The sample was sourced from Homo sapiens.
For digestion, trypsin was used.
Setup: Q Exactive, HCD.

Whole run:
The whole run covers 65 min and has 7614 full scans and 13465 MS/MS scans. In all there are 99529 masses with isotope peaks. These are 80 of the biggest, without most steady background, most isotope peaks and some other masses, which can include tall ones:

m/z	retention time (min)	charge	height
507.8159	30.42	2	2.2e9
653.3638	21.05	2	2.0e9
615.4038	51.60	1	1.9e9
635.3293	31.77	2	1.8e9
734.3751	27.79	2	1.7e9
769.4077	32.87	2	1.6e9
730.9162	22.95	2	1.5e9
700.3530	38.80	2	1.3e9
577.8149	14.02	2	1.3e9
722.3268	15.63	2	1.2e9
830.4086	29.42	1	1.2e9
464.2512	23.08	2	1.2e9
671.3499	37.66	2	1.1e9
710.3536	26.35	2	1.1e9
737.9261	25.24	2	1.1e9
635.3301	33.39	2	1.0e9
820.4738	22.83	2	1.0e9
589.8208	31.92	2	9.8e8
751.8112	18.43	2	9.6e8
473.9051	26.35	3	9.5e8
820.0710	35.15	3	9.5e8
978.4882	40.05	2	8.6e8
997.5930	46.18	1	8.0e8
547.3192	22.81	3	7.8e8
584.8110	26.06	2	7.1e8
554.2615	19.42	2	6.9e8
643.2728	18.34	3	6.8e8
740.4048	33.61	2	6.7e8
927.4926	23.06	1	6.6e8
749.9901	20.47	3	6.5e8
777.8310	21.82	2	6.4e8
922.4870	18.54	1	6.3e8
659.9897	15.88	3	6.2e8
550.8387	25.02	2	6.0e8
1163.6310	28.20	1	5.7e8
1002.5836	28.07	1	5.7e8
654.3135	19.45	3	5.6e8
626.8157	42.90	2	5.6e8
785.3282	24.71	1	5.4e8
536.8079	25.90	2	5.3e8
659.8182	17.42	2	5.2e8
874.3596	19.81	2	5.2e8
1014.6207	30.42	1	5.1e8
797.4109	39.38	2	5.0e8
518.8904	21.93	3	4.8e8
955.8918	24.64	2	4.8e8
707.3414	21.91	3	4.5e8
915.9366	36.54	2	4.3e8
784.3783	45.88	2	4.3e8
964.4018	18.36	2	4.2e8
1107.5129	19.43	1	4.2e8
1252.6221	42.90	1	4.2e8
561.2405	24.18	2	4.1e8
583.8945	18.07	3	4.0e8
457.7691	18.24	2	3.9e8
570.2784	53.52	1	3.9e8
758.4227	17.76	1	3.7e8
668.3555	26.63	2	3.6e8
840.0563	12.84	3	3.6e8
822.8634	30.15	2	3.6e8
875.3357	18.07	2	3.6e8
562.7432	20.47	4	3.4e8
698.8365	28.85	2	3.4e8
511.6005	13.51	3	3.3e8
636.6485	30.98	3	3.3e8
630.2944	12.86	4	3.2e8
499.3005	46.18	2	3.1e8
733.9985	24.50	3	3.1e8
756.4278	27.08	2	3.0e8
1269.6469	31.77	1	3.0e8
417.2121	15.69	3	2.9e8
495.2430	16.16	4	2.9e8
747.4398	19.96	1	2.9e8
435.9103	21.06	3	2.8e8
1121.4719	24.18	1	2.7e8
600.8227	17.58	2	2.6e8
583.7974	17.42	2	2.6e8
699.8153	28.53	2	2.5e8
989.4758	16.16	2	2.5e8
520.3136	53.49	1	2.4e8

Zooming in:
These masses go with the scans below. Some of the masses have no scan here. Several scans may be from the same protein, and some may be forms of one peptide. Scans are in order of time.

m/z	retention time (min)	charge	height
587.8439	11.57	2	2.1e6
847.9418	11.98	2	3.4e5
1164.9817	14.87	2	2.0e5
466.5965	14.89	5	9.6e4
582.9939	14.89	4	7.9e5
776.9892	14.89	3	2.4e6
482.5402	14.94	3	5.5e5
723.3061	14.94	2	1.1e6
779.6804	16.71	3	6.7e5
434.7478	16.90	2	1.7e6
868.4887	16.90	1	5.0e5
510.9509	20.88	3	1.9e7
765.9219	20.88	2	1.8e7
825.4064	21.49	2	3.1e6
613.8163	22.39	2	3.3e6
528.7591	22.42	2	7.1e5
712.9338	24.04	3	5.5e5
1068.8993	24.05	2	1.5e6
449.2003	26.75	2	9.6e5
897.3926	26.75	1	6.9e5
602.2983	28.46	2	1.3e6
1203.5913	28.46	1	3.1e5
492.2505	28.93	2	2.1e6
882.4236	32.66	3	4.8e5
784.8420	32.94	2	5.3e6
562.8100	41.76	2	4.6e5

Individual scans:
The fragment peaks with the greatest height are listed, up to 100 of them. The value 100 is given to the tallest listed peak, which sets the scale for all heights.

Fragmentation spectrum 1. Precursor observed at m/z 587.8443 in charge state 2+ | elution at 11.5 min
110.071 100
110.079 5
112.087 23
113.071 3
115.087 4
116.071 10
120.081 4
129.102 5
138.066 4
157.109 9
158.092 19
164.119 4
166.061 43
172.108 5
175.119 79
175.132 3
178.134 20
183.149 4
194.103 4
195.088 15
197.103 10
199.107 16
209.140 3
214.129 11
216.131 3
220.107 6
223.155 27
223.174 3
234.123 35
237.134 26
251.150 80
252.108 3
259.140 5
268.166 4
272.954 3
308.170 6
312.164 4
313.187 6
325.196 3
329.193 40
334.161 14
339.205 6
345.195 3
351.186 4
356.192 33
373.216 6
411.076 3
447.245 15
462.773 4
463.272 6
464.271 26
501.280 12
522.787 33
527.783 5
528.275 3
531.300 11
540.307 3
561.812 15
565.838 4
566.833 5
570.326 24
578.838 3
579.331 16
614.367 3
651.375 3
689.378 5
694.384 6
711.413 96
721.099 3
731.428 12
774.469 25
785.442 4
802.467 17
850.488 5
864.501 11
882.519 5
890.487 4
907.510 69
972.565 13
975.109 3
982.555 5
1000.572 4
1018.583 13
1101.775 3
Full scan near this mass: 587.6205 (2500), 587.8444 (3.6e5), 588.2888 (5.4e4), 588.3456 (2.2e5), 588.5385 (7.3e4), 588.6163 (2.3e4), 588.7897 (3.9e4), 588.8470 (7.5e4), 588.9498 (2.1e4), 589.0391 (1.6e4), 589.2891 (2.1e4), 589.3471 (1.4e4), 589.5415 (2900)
Candidates, best first:
- LHGRPLGAPTR (very high, 99%)
Explained peaks:
y1: 175.12
y3: 373.22
y5: 501.28
y6: 614.37
y7: 711.41
y9²⁺: 462.77
y10²⁺: 531.30
b2: 251.15
b3: 308.17
b4: 464.27
b7: 731.43
b8: 802.47
b10: 1000.57
y1-H2O: 157.11
y1-NH3: 158.09
y2-NH3: 259.14
y3-NH3: 356.19
y7-NH3: 694.38
y8-NH3: 850.49
y9-NH3: 907.51
y10-NH3²⁺: 522.79
b4-NH3: 447.25
b6-NH3²⁺: 329.19
b8-NH3: 785.44
b10-H2O: 982.56
a2: 223.16
a8: 774.47
a10: 972.57
p-H2O²⁺: 578.84
p-NH3²⁺: 579.33
int(HG): 195.09
int(PT): 199.11
int(GR): 214.13
int(PLG): 268.17
int(HGR): 351.19
imm(H): 110.07
imm(R-NH3): 112.09

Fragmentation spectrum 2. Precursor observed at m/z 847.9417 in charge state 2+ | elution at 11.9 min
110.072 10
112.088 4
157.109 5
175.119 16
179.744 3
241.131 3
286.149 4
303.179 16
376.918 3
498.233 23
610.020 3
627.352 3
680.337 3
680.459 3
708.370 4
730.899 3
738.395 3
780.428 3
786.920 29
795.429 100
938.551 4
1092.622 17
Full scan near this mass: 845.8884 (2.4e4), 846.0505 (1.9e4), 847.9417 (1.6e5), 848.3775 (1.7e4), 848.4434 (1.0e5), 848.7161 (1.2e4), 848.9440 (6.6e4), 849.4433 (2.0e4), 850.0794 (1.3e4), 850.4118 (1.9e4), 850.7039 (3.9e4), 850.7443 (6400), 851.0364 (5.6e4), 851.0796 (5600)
Candidates, best first: not identified

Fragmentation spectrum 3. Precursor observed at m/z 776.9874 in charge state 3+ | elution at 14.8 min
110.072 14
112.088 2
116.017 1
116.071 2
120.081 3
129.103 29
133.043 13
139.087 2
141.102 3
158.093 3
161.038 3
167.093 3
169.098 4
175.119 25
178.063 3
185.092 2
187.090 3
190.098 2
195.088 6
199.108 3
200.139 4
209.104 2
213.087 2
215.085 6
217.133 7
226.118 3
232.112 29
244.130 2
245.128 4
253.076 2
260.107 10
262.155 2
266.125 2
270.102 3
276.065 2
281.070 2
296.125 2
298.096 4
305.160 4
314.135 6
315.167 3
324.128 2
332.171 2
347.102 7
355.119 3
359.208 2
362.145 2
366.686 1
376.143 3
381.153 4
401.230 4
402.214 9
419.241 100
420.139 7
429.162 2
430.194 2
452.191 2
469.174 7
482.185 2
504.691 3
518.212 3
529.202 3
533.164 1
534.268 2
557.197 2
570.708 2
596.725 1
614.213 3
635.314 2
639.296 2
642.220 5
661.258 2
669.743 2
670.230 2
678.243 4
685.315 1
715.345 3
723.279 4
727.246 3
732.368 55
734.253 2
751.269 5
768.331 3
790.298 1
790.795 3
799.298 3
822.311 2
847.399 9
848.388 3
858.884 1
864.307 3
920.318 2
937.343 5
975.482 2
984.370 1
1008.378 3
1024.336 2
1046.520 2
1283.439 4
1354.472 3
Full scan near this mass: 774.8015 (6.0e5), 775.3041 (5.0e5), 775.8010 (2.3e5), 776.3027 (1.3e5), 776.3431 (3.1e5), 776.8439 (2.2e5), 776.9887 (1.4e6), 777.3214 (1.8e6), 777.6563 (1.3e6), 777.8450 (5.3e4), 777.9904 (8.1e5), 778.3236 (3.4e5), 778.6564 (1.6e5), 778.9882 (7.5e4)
Candidates, best first:
- C(+57.02)VC(+57.02)HGHADAC(+57.02)DAKDPTDPFR (very high, 99%)
Explained peaks:
y1: 175.12
y3: 419.24
y4: 534.27
y5: 635.31
y6: 732.37
y6²⁺: 366.69
y7: 847.40
y8: 975.48
y9: 1046.52
b2: 260.11
b3: 420.14
b4: 557.20
b5: 614.21
b6: 751.27
b6²⁺: 376.14
b7: 822.31
b8: 937.34
b8²⁺: 469.17
b9: 1008.38
b9²⁺: 504.69
b11: 1283.44
b11²⁺: 642.22
b12: 1354.47
b14²⁺: 799.30
y1-NH3: 158.09
y2-NH3: 305.16
y3-H2O: 401.23
y3-NH3: 402.21
y6-NH3: 715.35
b14-H2O²⁺: 790.30
b14-NH3²⁺: 790.80
a1: 133.04
a2: 232.11
a4: 529.20
a6: 723.28
int(HG-CO): 167.09
int(DP-CO): 185.09
int(HG): 195.09
int(PT): 199.11
int(AK): 200.14
int(HA): 209.10
int(DP): 213.09
int(PF-CO): 217.13
int(KD): 244.13
int(PF): 245.13
int(GHA): 266.13
int(C(+57.02)H-CO): 270.10
int(C(+57.02)D): 276.07
int(DPT-H2O): 296.13
int(C(+57.02)H): 298.10
int(DPT): 314.14
int(DAK): 315.17
int(HAD): 324.13
int(DAC(+57.02)): 347.10
int(C(+57.02)HG): 355.12
int(GHAD): 381.15
int(DPTD): 429.16
int(DAKD): 430.19
imm(H): 110.07
imm(R-NH3): 112.09
imm(F): 120.08

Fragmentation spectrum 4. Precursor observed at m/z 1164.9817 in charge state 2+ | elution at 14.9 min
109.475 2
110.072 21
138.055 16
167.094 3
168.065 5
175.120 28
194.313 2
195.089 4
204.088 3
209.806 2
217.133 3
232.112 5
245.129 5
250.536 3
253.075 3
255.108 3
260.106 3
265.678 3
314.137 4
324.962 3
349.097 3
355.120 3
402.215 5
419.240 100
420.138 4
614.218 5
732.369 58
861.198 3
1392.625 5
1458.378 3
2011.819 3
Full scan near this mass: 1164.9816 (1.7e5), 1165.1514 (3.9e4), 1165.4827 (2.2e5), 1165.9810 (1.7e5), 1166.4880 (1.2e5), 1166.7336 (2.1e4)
Same neutral mass as scan 3, in a different charge state and at about the same time. Recurring here: scan 3's b2, b3, b5, y1, y3 and y6.
Candidates, best first:
- C(+57.02)VC(+57.02)HGHADAC(+57.02)DAKDPTDPFR (high, 90%)
Explained peaks:
y1: 175.12
y3: 419.24
y6: 732.37
y12: 1392.63
b2: 260.11
b3: 420.14
b5: 614.22
y3-NH3: 402.22
a2: 232.11
int(HG-CO): 167.09
int(HG): 195.09
int(PF-CO): 217.13
int(PF): 245.13
int(DPT): 314.14
int(C(+57.02)HG): 355.12
imm(H): 110.07

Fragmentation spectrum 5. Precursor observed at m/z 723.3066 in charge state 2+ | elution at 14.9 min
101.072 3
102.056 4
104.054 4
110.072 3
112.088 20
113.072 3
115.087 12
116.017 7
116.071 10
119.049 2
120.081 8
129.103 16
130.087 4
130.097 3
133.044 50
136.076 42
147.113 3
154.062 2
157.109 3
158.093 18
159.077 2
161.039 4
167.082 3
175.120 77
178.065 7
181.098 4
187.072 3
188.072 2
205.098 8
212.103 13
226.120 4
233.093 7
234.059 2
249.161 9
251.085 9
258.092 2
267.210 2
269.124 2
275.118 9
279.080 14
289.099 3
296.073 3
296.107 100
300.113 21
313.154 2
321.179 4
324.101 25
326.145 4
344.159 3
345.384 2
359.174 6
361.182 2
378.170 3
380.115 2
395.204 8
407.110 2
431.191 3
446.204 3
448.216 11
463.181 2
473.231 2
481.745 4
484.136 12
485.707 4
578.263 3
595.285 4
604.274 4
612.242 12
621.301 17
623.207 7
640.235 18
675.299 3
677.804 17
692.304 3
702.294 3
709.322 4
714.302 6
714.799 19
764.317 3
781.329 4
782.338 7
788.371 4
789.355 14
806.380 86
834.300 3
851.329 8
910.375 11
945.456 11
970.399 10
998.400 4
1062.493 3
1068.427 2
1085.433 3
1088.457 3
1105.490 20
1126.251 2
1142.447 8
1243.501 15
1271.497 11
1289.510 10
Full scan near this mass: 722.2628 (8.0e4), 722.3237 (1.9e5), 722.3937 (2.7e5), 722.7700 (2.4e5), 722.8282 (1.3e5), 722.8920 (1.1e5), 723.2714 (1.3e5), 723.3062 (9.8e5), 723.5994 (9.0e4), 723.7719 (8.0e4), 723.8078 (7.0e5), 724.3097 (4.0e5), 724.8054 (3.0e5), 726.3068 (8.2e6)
Candidates, best first:
- C(+57.02)YC(+57.02)RPNFSGER (very high, 99%)
Explained peaks:
y1: 175.12
y3: 361.18
y4: 448.22
y5: 595.29
y6: 709.32
y7: 806.38
y8²⁺: 481.75
b2: 324.10
b3: 484.14
b4: 640.24
b6: 851.33
b7: 998.40
b8: 1085.43
b9: 1142.45
b10: 1271.50
y1-H2O: 157.11
y1-NH3: 158.09
y3-NH3: 344.16
y4-NH3: 431.19
y5-NH3: 578.26
y6-NH3: 692.30
y7-H2O: 788.37
y7-NH3: 789.36
y8-NH3: 945.46
y8-NH3²⁺: 473.23
y9-NH3: 1105.49
b4-NH3: 623.21
b6-NH3: 834.30
a1: 133.04
a2: 296.11
a4: 612.24
a7: 970.40
a10: 1243.50
p-H2O²⁺: 714.30
p-NH3²⁺: 714.80
int(GE-CO): 159.08
int(GE): 187.07
int(PN): 212.10
int(PNF): 359.17
int(PNFS): 446.20
imm(E): 102.06
imm(R-NH3): 112.09
imm(F): 120.08
imm(Y): 136.08

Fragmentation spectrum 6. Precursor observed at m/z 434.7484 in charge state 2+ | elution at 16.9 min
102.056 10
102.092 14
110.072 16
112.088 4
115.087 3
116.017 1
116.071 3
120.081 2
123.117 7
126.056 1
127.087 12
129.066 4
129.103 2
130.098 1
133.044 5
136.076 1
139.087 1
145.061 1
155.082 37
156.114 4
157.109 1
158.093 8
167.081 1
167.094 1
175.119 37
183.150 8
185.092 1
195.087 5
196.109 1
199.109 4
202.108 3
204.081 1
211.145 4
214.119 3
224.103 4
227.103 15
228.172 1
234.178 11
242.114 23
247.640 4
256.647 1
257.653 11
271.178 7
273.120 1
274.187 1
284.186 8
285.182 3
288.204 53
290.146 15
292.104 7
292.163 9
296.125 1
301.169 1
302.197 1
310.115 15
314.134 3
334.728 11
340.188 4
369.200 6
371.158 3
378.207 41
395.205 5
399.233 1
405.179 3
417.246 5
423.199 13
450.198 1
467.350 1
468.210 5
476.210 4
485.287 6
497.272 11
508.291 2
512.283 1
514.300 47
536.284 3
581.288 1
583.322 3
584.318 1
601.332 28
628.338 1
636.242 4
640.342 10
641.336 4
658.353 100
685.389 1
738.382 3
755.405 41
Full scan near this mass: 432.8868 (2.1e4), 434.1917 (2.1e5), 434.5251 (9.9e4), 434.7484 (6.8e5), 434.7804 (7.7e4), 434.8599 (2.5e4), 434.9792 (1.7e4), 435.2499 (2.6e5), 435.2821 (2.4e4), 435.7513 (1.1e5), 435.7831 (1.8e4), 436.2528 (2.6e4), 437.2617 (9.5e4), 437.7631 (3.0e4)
Candidates, best first:
- IPGSPEIR (very high, 99%)
Explained peaks:
y1: 175.12
y2: 288.20
y3: 417.25
y4: 514.30
y4²⁺: 257.65
y5: 601.33
y5²⁺: 301.17
y6: 658.35
y7: 755.41
y7²⁺: 378.21
b2: 211.15
b6: 581.29
y1-H2O: 157.11
y1-NH3: 158.09
y2-NH3: 271.18
y3-H2O: 399.23
y4-NH3: 497.27
y5-H2O: 583.32
y5-H2O²⁺: 292.16
y6-H2O: 640.34
y7-NH3: 738.38
y7-H2O²⁺: 369.20
a2: 183.15
int(PG-CO): 127.09
int(GS): 145.06
int(PG): 155.08
int(SP-H2O): 167.08
int(SP): 185.09
int(PE-CO): 199.11
int(PGS-H2O): 224.10
int(PE): 227.10
int(PGS): 242.11
int(SPE-H2O): 296.13
int(SPE): 314.13
int(PEI): 340.19
int(GSPE): 371.16
int(PGSPE): 468.21
imm(E): 102.06
imm(R-NH3): 112.09

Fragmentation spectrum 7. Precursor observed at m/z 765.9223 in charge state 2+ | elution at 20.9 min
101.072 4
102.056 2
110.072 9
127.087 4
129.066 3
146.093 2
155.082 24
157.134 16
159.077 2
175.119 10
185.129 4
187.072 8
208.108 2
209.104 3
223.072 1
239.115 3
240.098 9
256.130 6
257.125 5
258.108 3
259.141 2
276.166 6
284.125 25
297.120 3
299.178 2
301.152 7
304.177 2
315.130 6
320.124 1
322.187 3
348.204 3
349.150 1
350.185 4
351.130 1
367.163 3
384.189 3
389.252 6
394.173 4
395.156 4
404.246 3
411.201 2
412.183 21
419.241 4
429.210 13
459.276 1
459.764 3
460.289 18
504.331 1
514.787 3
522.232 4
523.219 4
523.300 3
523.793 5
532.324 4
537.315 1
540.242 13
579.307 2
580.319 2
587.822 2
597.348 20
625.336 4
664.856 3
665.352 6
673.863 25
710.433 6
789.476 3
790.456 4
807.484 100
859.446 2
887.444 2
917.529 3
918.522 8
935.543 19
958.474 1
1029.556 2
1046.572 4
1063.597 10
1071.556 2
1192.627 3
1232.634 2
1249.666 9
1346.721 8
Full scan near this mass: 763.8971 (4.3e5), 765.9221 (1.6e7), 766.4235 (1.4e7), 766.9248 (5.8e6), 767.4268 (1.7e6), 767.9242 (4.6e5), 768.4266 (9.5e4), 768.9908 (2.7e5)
Candidates, best first:
- ALPGEQQPLHALTR (very high, 99%)
Explained peaks:
y1: 175.12
y2: 276.17
y3: 389.25
y4: 460.29
y5: 597.35
y6: 710.43
y7: 807.48
y7²⁺: 404.25
y8: 935.54
y9: 1063.60
y11: 1249.67
y11²⁺: 625.34
y12: 1346.72
y12²⁺: 673.86
b2: 185.13
b10: 1071.56
y2-NH3: 259.14
y5-NH3: 580.32
y7-H2O: 789.48
y7-NH3: 790.46
y8-H2O: 917.53
y8-NH3: 918.52
y8-NH3²⁺: 459.76
y9-NH3: 1046.57
y9-H2O²⁺: 523.30
y9-NH3²⁺: 523.79
y10-H2O²⁺: 587.82
y11-NH3: 1232.63
y12-H2O²⁺: 664.86
y12-NH3²⁺: 665.35
a2: 157.13
int(PG-CO): 127.09
int(PG): 155.08
int(GE-CO): 159.08
int(GE): 187.07
int(HA): 209.10
int(EQ-H2O): 240.10
int(QQ): 257.13
int(EQ): 258.11
int(PGE): 284.13
int(GEQ-H2O): 297.12
int(GEQ): 315.13
int(LHA): 322.19
int(PLH): 348.20
int(PGEQ): 412.18
int(PLHA): 419.24
int(PLHAL): 532.32
int(PGEQQ): 540.24
imm(Q): 101.07
imm(E): 102.06
imm(H): 110.07

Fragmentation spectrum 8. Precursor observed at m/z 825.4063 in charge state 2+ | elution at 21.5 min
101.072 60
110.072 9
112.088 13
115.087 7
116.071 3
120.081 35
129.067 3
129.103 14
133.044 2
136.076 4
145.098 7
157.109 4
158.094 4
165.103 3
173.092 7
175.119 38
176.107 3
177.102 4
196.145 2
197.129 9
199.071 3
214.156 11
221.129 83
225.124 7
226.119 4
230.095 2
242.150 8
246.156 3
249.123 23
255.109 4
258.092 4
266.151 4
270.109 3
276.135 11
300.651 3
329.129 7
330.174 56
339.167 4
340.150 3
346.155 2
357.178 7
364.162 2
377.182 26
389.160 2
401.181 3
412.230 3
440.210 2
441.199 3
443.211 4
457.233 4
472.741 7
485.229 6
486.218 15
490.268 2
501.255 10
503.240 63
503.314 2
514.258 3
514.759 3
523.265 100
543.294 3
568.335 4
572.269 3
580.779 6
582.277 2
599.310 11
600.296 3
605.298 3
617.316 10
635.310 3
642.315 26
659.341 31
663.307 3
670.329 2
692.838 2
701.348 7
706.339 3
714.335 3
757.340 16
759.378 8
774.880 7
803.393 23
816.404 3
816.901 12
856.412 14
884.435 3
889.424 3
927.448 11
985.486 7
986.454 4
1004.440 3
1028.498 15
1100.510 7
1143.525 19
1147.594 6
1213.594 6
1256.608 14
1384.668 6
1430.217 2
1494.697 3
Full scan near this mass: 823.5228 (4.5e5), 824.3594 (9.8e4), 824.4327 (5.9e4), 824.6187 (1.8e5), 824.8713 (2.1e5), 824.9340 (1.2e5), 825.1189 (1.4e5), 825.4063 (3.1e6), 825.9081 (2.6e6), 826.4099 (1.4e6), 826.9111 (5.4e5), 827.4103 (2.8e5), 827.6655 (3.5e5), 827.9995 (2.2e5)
Candidates, best first:
- TFQLDTAVDRPC(+57.02)AR (very high, 99%)
Explained peaks:
y1: 175.12
y2: 246.16
y4: 503.24
y5: 659.34
y8²⁺: 472.74
y9²⁺: 523.27
y10²⁺: 580.78
y12²⁺: 701.35
y13²⁺: 774.88
b2: 249.12
b3: 377.18
b4: 490.27
b5: 605.30
b6: 706.34
y1-H2O: 157.11
y1-NH3: 158.09
y3-NH3: 389.16
y4-H2O: 485.23
y4-NH3: 486.22
y5-NH3: 642.32
y6-NH3: 757.34
y7-NH3: 856.41
y8-NH3: 927.45
y9-NH3: 1028.50
y9-H2O²⁺: 514.26
y10-NH3: 1143.53
y10-NH3²⁺: 572.27
y11-NH3: 1256.61
y12-NH3: 1384.67
y12-NH3²⁺: 692.84
a2: 221.13
p-H2O²⁺: 816.40
p-NH3²⁺: 816.90
int(TA-CO): 145.10
int(TA): 173.09
int(QL-CO): 214.16
int(PC(+57.02)-CO): 230.10
int(QL): 242.15
int(PC(+57.02)): 258.09
int(FQ): 276.14
int(PC(+57.02)A): 329.13
int(QLD): 357.18
imm(Q): 101.07
imm(R-NH3): 112.09
imm(F): 120.08
imm(C(cam)): 133.04
y9-H2O²⁺ 13C: 514.76

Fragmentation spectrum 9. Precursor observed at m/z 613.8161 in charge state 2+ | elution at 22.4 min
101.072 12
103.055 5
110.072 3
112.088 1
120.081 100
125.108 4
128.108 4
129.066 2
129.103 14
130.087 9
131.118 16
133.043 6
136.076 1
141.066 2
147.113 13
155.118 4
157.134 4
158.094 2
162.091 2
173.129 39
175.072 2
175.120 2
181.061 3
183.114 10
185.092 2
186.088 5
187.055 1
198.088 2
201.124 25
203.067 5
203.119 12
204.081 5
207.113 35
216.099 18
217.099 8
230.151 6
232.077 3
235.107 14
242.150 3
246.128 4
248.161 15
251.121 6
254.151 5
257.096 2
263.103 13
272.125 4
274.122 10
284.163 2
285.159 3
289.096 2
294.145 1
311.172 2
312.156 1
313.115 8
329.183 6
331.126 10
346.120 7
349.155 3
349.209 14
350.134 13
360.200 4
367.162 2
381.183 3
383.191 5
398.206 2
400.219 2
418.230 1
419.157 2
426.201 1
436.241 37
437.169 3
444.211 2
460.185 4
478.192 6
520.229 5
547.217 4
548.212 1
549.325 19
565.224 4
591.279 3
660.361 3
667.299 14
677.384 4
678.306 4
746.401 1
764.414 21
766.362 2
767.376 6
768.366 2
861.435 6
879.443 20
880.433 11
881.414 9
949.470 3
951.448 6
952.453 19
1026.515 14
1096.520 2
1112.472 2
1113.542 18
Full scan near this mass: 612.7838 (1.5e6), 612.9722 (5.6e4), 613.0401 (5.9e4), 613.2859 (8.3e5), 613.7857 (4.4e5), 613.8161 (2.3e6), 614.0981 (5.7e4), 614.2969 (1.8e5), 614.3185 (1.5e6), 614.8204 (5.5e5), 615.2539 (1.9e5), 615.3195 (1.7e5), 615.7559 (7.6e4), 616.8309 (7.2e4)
Candidates, best first:
- ISFDSQISTTK (very high, 99%)
Explained peaks:
y1: 147.11
y2: 248.16
y3: 349.21
y4: 436.24
y5: 549.33
y6: 677.38
y7: 764.41
y8: 879.44
y9: 1026.52
y10: 1113.54
b2: 201.12
b6: 678.31
y1-H2O: 129.10
y1-NH3: 130.09
y2-H2O: 230.15
y4-H2O: 418.23
y6-NH3: 660.36
y7-H2O: 746.40
y8-H2O: 861.44
y10-NH3: 1096.52
b2-H2O: 183.11
a2: 173.13
int(DS-CO): 175.07
int(SQ-H2O): 198.09
int(DS): 203.07
int(SF-CO): 207.11
int(SQ): 216.10
int(SF-H2O): 217.10
int(SF): 235.11
int(QI): 242.15
int(FD): 263.10
int(SQI-H2O): 311.17
int(DSQ-H2O): 313.12
int(SQI): 329.18
int(DSQ): 331.13
int(SFD): 350.13
int(SFDS): 437.17
int(DSQI): 444.21
int(FDSQ): 478.19
imm(Q): 101.07
imm(F): 120.08
Looks chimeric with: IC(+57.02)ANVFC(+57.02)GAGR, 2+, precursor 612.78. Ions: y1 175.12, b2 274.12, y4 360.20, y5 520.23, y6 667.30, y9 951.45

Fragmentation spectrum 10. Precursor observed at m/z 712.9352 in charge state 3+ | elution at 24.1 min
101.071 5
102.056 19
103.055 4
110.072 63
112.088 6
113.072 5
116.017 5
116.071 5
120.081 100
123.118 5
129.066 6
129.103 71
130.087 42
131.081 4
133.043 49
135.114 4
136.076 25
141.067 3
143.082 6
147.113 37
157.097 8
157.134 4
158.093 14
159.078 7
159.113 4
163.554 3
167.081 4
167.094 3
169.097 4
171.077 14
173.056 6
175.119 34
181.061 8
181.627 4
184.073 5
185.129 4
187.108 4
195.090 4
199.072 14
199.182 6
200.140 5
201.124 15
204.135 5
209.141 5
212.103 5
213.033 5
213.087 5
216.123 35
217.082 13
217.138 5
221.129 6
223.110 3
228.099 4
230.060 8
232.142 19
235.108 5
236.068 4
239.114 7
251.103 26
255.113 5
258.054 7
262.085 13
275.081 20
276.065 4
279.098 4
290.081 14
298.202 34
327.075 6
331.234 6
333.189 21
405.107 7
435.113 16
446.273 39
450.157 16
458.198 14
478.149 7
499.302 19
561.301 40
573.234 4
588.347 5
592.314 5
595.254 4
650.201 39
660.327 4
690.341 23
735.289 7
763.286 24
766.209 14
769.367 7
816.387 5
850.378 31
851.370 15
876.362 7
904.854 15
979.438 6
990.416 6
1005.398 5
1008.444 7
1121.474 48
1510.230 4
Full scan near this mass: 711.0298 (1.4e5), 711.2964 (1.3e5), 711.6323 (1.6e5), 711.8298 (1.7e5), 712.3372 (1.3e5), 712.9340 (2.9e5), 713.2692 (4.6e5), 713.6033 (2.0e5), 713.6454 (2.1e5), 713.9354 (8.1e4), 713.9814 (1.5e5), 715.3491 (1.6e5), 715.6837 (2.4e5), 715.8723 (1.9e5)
Candidates, best first:
- C(+57.02)NC(+57.02)ESDFTDGTC(+57.02)EDLTGR (very high, 99%)
Explained peaks:
y1: 175.12
y2: 232.14
y3: 333.19
y4: 446.27
y5: 561.30
y6: 690.34
y7: 850.38
y9: 1008.44
b2: 275.08
b3: 435.11
b6: 766.21
y1-NH3: 158.09
y13-NH3²⁺: 735.29
b2-NH3: 258.05
a1: 133.04
int(C(+57.02)ED): 405.11
imm(E): 102.06
imm(R-NH3): 112.09
imm(F): 120.08

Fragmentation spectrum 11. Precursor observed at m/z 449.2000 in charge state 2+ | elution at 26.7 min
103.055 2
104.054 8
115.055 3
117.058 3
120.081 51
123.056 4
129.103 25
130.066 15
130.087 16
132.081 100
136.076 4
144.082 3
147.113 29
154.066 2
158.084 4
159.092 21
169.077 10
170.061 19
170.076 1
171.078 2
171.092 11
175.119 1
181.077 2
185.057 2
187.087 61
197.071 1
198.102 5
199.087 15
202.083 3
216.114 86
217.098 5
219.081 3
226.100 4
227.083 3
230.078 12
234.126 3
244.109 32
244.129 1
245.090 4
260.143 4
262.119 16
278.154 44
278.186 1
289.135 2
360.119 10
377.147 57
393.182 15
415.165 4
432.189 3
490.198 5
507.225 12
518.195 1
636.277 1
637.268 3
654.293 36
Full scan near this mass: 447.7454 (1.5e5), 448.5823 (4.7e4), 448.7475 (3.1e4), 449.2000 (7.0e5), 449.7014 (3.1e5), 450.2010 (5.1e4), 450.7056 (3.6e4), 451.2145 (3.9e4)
Candidates, best first:
- GWFNDMK (very high, 99%)
Explained peaks:
y1: 147.11
y2: 278.15
y3: 393.18
y4: 507.23
y5: 654.29
b2: 244.11
y1-H2O: 129.10
y1-NH3: 130.09
y2-H2O: 260.14
y4-NH3: 490.20
y5-H2O: 636.28
y5-NH3: 637.27
b2-H2O: 226.10
a2: 216.11
int(ND-CO): 202.08
int(ND): 230.08
int(FN-CO): 234.13
int(FN): 262.12
int(FND): 377.15
imm(M): 104.05
imm(F): 120.08
imm(W): 159.09

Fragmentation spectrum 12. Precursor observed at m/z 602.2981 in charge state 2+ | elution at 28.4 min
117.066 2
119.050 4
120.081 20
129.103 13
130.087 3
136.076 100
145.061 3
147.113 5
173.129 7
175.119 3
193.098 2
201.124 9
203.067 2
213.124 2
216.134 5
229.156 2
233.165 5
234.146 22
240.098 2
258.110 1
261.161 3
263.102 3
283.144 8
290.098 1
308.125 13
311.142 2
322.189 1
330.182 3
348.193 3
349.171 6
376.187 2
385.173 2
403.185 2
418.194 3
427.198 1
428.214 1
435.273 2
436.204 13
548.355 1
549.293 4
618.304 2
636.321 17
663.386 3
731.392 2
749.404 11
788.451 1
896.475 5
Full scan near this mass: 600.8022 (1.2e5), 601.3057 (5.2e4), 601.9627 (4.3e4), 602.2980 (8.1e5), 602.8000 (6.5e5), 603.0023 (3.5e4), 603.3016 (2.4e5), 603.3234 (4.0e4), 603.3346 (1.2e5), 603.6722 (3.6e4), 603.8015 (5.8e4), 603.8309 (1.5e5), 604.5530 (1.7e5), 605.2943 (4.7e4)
Candidates, best first:
- SGYFLSISDSK (very high, 99%)
Explained peaks:
y1: 147.11
y2: 234.15
y3: 349.17
y4: 436.20
y5: 549.29
y6: 636.32
y7: 749.40
y8: 896.48
b2: 145.06
b3: 308.13
y1-H2O: 129.10
y1-NH3: 130.09
y2-H2O: 216.13
y4-H2O: 418.19
y7-H2O: 731.39
a2: 117.07
int(LS-CO): 173.13
int(LS): 201.12
int(SD): 203.07
int(FL-CO): 233.17
int(FL): 261.16
int(YF-CO): 283.14
int(SDS): 290.10
int(YF): 311.14
int(FLS-H2O): 330.18
int(FLS): 348.19
int(SISD): 403.19
imm(F): 120.08
imm(Y): 136.08

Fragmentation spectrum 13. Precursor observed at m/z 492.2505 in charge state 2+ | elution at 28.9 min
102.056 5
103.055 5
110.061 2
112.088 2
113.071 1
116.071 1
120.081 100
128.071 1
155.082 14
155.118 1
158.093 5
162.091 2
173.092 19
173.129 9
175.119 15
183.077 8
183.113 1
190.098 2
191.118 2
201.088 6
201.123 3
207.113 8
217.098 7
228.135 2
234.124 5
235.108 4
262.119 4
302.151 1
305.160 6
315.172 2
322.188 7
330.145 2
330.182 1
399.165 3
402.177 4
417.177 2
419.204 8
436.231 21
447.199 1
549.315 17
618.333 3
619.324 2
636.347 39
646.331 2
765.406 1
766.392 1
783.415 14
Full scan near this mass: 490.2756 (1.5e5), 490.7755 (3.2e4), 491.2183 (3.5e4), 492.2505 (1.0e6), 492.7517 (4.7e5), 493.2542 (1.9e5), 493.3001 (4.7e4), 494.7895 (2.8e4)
Candidates, best first:
- EAFSINFR (very high, 99%)
Explained peaks:
y1: 175.12
y2: 322.19
y3: 436.23
y4: 549.32
y5: 636.35
y6: 783.42
b2: 201.09
y1-NH3: 158.09
y2-NH3: 305.16
y3-NH3: 419.20
y5-H2O: 618.33
y5-NH3: 619.32
y6-H2O: 765.41
y6-NH3: 766.39
b2-H2O: 183.08
b3-H2O: 330.15
b4-H2O: 417.18
a1: 102.06
a2: 173.09
int(SI-CO): 173.13
int(SI-H2O): 183.11
int(SI): 201.12
int(FS-CO): 207.11
int(FS-H2O): 217.10
int(IN): 228.14
int(NF-CO): 234.12
int(FS): 235.11
int(NF): 262.12
imm(R-NH3): 112.09
imm(F): 120.08

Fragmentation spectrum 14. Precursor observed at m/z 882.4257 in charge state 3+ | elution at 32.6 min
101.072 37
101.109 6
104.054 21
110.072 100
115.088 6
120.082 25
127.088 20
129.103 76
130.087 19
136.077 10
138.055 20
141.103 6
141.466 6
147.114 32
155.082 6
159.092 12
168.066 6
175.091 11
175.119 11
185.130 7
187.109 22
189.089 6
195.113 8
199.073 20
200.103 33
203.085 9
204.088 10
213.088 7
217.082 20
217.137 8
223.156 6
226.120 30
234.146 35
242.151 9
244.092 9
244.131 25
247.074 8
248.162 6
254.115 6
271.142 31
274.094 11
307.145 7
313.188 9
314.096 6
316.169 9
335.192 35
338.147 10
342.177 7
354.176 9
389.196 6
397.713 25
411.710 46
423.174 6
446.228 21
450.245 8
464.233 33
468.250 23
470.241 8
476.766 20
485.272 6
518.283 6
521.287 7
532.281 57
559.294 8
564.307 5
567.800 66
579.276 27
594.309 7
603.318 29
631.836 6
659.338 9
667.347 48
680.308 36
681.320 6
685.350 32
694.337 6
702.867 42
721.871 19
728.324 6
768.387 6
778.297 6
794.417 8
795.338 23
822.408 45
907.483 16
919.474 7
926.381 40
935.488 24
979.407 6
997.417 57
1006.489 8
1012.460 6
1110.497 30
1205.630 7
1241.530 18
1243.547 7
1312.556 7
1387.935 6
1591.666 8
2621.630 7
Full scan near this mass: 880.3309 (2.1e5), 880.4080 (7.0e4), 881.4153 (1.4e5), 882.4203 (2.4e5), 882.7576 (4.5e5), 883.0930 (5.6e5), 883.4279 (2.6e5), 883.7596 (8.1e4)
Candidates, best first:
- KDQLEAHIQAAQAMLAMDTDETSK (very high, 99%)
Explained peaks:
y1: 147.11
y2: 234.15
y3: 335.19
y4: 464.23
y6: 680.31
y7: 795.34
y8: 926.38
y9: 997.42
y10: 1110.50
y11: 1241.53
b2: 244.13
b4: 485.27
b6: 685.35
b7: 822.41
b7²⁺: 411.71
b8: 935.49
b8²⁺: 468.25
b9²⁺: 532.28
b10²⁺: 567.80
b11: 1205.63
b11²⁺: 603.32
b12²⁺: 667.35
b13²⁺: 702.87
b14²⁺: 768.39
y1-H2O: 129.10
y1-NH3: 130.09
y3-H2O²⁺: 159.09
y4-H2O: 446.23
y9-H2O: 979.41
b2-H2O: 226.12
b3-H2O: 354.18
b10-NH3²⁺: 559.29
b11-H2O²⁺: 594.31
a1: 101.11
a7: 794.42
int(AM-CO): 175.09
int(LA): 185.13
int(TS): 189.09
int(DT-H2O): 199.07
int(QA): 200.10
int(AM): 203.09
int(DT): 217.08
int(QL): 242.15
int(DQ): 244.09
int(MD): 247.07
int(QAA): 271.14
int(IQA): 313.19
int(AML): 316.17
int(EAH): 338.15
int(AAQA): 342.18
int(AHIQ): 450.25
imm(Q): 101.07
imm(M): 104.05
imm(H): 110.07

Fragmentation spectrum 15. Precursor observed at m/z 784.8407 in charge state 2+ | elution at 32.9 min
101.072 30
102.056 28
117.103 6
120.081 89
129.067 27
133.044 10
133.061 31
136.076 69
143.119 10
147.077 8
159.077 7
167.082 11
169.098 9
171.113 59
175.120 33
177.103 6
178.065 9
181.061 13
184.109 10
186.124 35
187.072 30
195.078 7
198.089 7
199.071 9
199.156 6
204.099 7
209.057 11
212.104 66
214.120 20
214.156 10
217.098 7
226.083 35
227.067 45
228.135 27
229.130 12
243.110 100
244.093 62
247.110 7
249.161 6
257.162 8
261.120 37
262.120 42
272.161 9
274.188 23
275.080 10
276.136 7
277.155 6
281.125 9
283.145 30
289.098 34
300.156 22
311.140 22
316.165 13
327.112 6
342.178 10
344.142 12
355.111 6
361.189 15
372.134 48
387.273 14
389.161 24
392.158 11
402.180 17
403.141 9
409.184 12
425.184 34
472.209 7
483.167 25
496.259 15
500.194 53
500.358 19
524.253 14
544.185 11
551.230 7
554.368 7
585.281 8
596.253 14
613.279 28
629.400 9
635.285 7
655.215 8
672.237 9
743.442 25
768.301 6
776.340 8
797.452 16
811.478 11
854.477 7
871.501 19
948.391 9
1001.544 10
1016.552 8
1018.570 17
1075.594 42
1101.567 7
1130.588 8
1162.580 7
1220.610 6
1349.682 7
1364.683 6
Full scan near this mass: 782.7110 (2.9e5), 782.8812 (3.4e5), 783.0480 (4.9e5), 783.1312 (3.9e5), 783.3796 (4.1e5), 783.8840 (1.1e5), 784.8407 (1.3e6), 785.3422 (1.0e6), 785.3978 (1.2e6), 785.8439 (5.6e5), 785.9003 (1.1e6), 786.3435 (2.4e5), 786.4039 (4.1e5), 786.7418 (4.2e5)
Candidates, best first:
- GDPNC(+57.02)QIYFNVQN (high, 90%)
Explained peaks:
y1: 133.06
y2: 261.12
b5: 544.19
b6: 672.24
b8: 948.39
y2-H2O: 243.11
y2-NH3: 244.09
y3-H2O: 342.18
b6-NH3: 655.22
b7-NH3: 768.30
p-NH3²⁺: 776.34
imm(Q): 101.07
imm(F): 120.08
imm(C(cam)): 133.04
imm(Y): 136.08

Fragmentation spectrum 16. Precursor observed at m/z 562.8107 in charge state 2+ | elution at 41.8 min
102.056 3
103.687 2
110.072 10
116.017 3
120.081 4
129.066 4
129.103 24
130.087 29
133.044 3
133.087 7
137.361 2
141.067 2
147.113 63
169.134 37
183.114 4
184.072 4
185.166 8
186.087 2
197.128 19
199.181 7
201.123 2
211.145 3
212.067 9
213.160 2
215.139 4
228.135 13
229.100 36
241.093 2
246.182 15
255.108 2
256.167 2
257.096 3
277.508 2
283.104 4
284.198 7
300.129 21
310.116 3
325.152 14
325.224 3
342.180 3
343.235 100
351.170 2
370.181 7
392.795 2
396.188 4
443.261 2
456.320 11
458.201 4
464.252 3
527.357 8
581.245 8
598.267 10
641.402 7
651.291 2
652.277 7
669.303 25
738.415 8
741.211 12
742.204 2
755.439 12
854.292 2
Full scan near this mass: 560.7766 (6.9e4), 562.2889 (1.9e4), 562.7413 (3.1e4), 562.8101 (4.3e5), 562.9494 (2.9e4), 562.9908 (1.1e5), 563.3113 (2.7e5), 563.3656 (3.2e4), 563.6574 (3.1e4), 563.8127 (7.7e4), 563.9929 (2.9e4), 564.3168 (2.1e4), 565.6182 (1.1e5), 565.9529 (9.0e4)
Candidates, best first:
- C(+39.99)LLNNALPVK (moderate, 75%)
Explained peaks:
y1: 147.11
y2: 246.18
y3: 343.24
y4: 456.32
y5: 527.36
y6: 641.40
y7: 755.44
b2: 257.10
b3: 370.18
b5: 598.27
b6: 669.30
y1-H2O: 129.10
y1-NH3: 130.09
y3-H2O: 325.22
y7-NH3: 738.42
b5-NH3: 581.25
b6-H2O: 651.29
b6-NH3: 652.28
a1: 116.02
a2: 229.10
int(PV-CO): 169.13
int(NA): 186.09
int(PV): 197.13
int(LP): 211.15
int(LN): 228.14
int(NNA): 300.13
int(LNN): 342.18

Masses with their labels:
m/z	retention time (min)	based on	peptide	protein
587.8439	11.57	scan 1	LHGRPLGAPTR	LAMA5
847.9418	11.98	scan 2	unknown	-
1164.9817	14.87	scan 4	C(+57.02)VC(+57.02)HGHADAC(+57.02)DAKDPTDPFR	LAMA5
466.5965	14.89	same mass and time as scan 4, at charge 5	C(+57.02)VC(+57.02)HGHADAC(+57.02)DAKDPTDPFR	LAMA5
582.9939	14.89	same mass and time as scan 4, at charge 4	C(+57.02)VC(+57.02)HGHADAC(+57.02)DAKDPTDPFR	LAMA5
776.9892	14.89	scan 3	C(+57.02)VC(+57.02)HGHADAC(+57.02)DAKDPTDPFR	LAMA5
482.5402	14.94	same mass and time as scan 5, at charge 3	C(+57.02)YC(+57.02)RPNFSGER	LAMA5
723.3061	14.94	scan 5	C(+57.02)YC(+57.02)RPNFSGER	LAMA5
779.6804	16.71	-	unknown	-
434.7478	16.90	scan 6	IPGSPEIR	IGFBP1
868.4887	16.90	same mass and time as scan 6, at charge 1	IPGSPEIR	IGFBP1
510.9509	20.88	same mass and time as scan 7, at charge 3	ALPGEQQPLHALTR	IGFBP1
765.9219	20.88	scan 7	ALPGEQQPLHALTR	IGFBP1
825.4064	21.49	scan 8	TFQLDTAVDRPC(+57.02)AR	LAMA5
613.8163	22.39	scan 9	ISFDSQISTTK	LAMA5
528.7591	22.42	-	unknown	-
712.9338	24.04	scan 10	C(+57.02)NC(+57.02)ESDFTDGTC(+57.02)EDLTGR	LAMA5
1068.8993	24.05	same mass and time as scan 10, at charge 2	C(+57.02)NC(+57.02)ESDFTDGTC(+57.02)EDLTGR	LAMA5
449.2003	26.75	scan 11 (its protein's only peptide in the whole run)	GWFNDMK	HAVCR1 (rests on one peptide)
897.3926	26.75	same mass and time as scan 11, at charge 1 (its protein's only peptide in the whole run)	GWFNDMK	HAVCR1 (rests on one peptide)
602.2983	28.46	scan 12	SGYFLSISDSK	ADGRG6
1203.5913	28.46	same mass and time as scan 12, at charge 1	SGYFLSISDSK	ADGRG6
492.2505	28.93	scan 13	EAFSINFR	-
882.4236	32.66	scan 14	KDQLEAHIQAAQAMLAMDTDETSK	LAMA5
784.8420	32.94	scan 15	GDPNC(+57.02)QIYFNVQN	IGFBP1
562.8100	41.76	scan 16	C(+39.99)LLNNALPVK (uncertain)	ADGRG6, if the peptide is right

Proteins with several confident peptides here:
- Scans 1, 3, 4, 5, 8, 9, 10 and 14: 7 peptides of Laminin subunit alpha-5 (LAMA5, O15230). These scans cover residues 300-319, 429-457, 2604-2627, 2918-2931, 2954-2964 and 3496-3506 of its 3695 residues.
- Scans 6, 7 and 15: 3 peptides of Insulin-like growth factor-binding protein 1 (IGFBP1, P08833). These scans cover residues 86-99 and 239-259 of its 259 residues.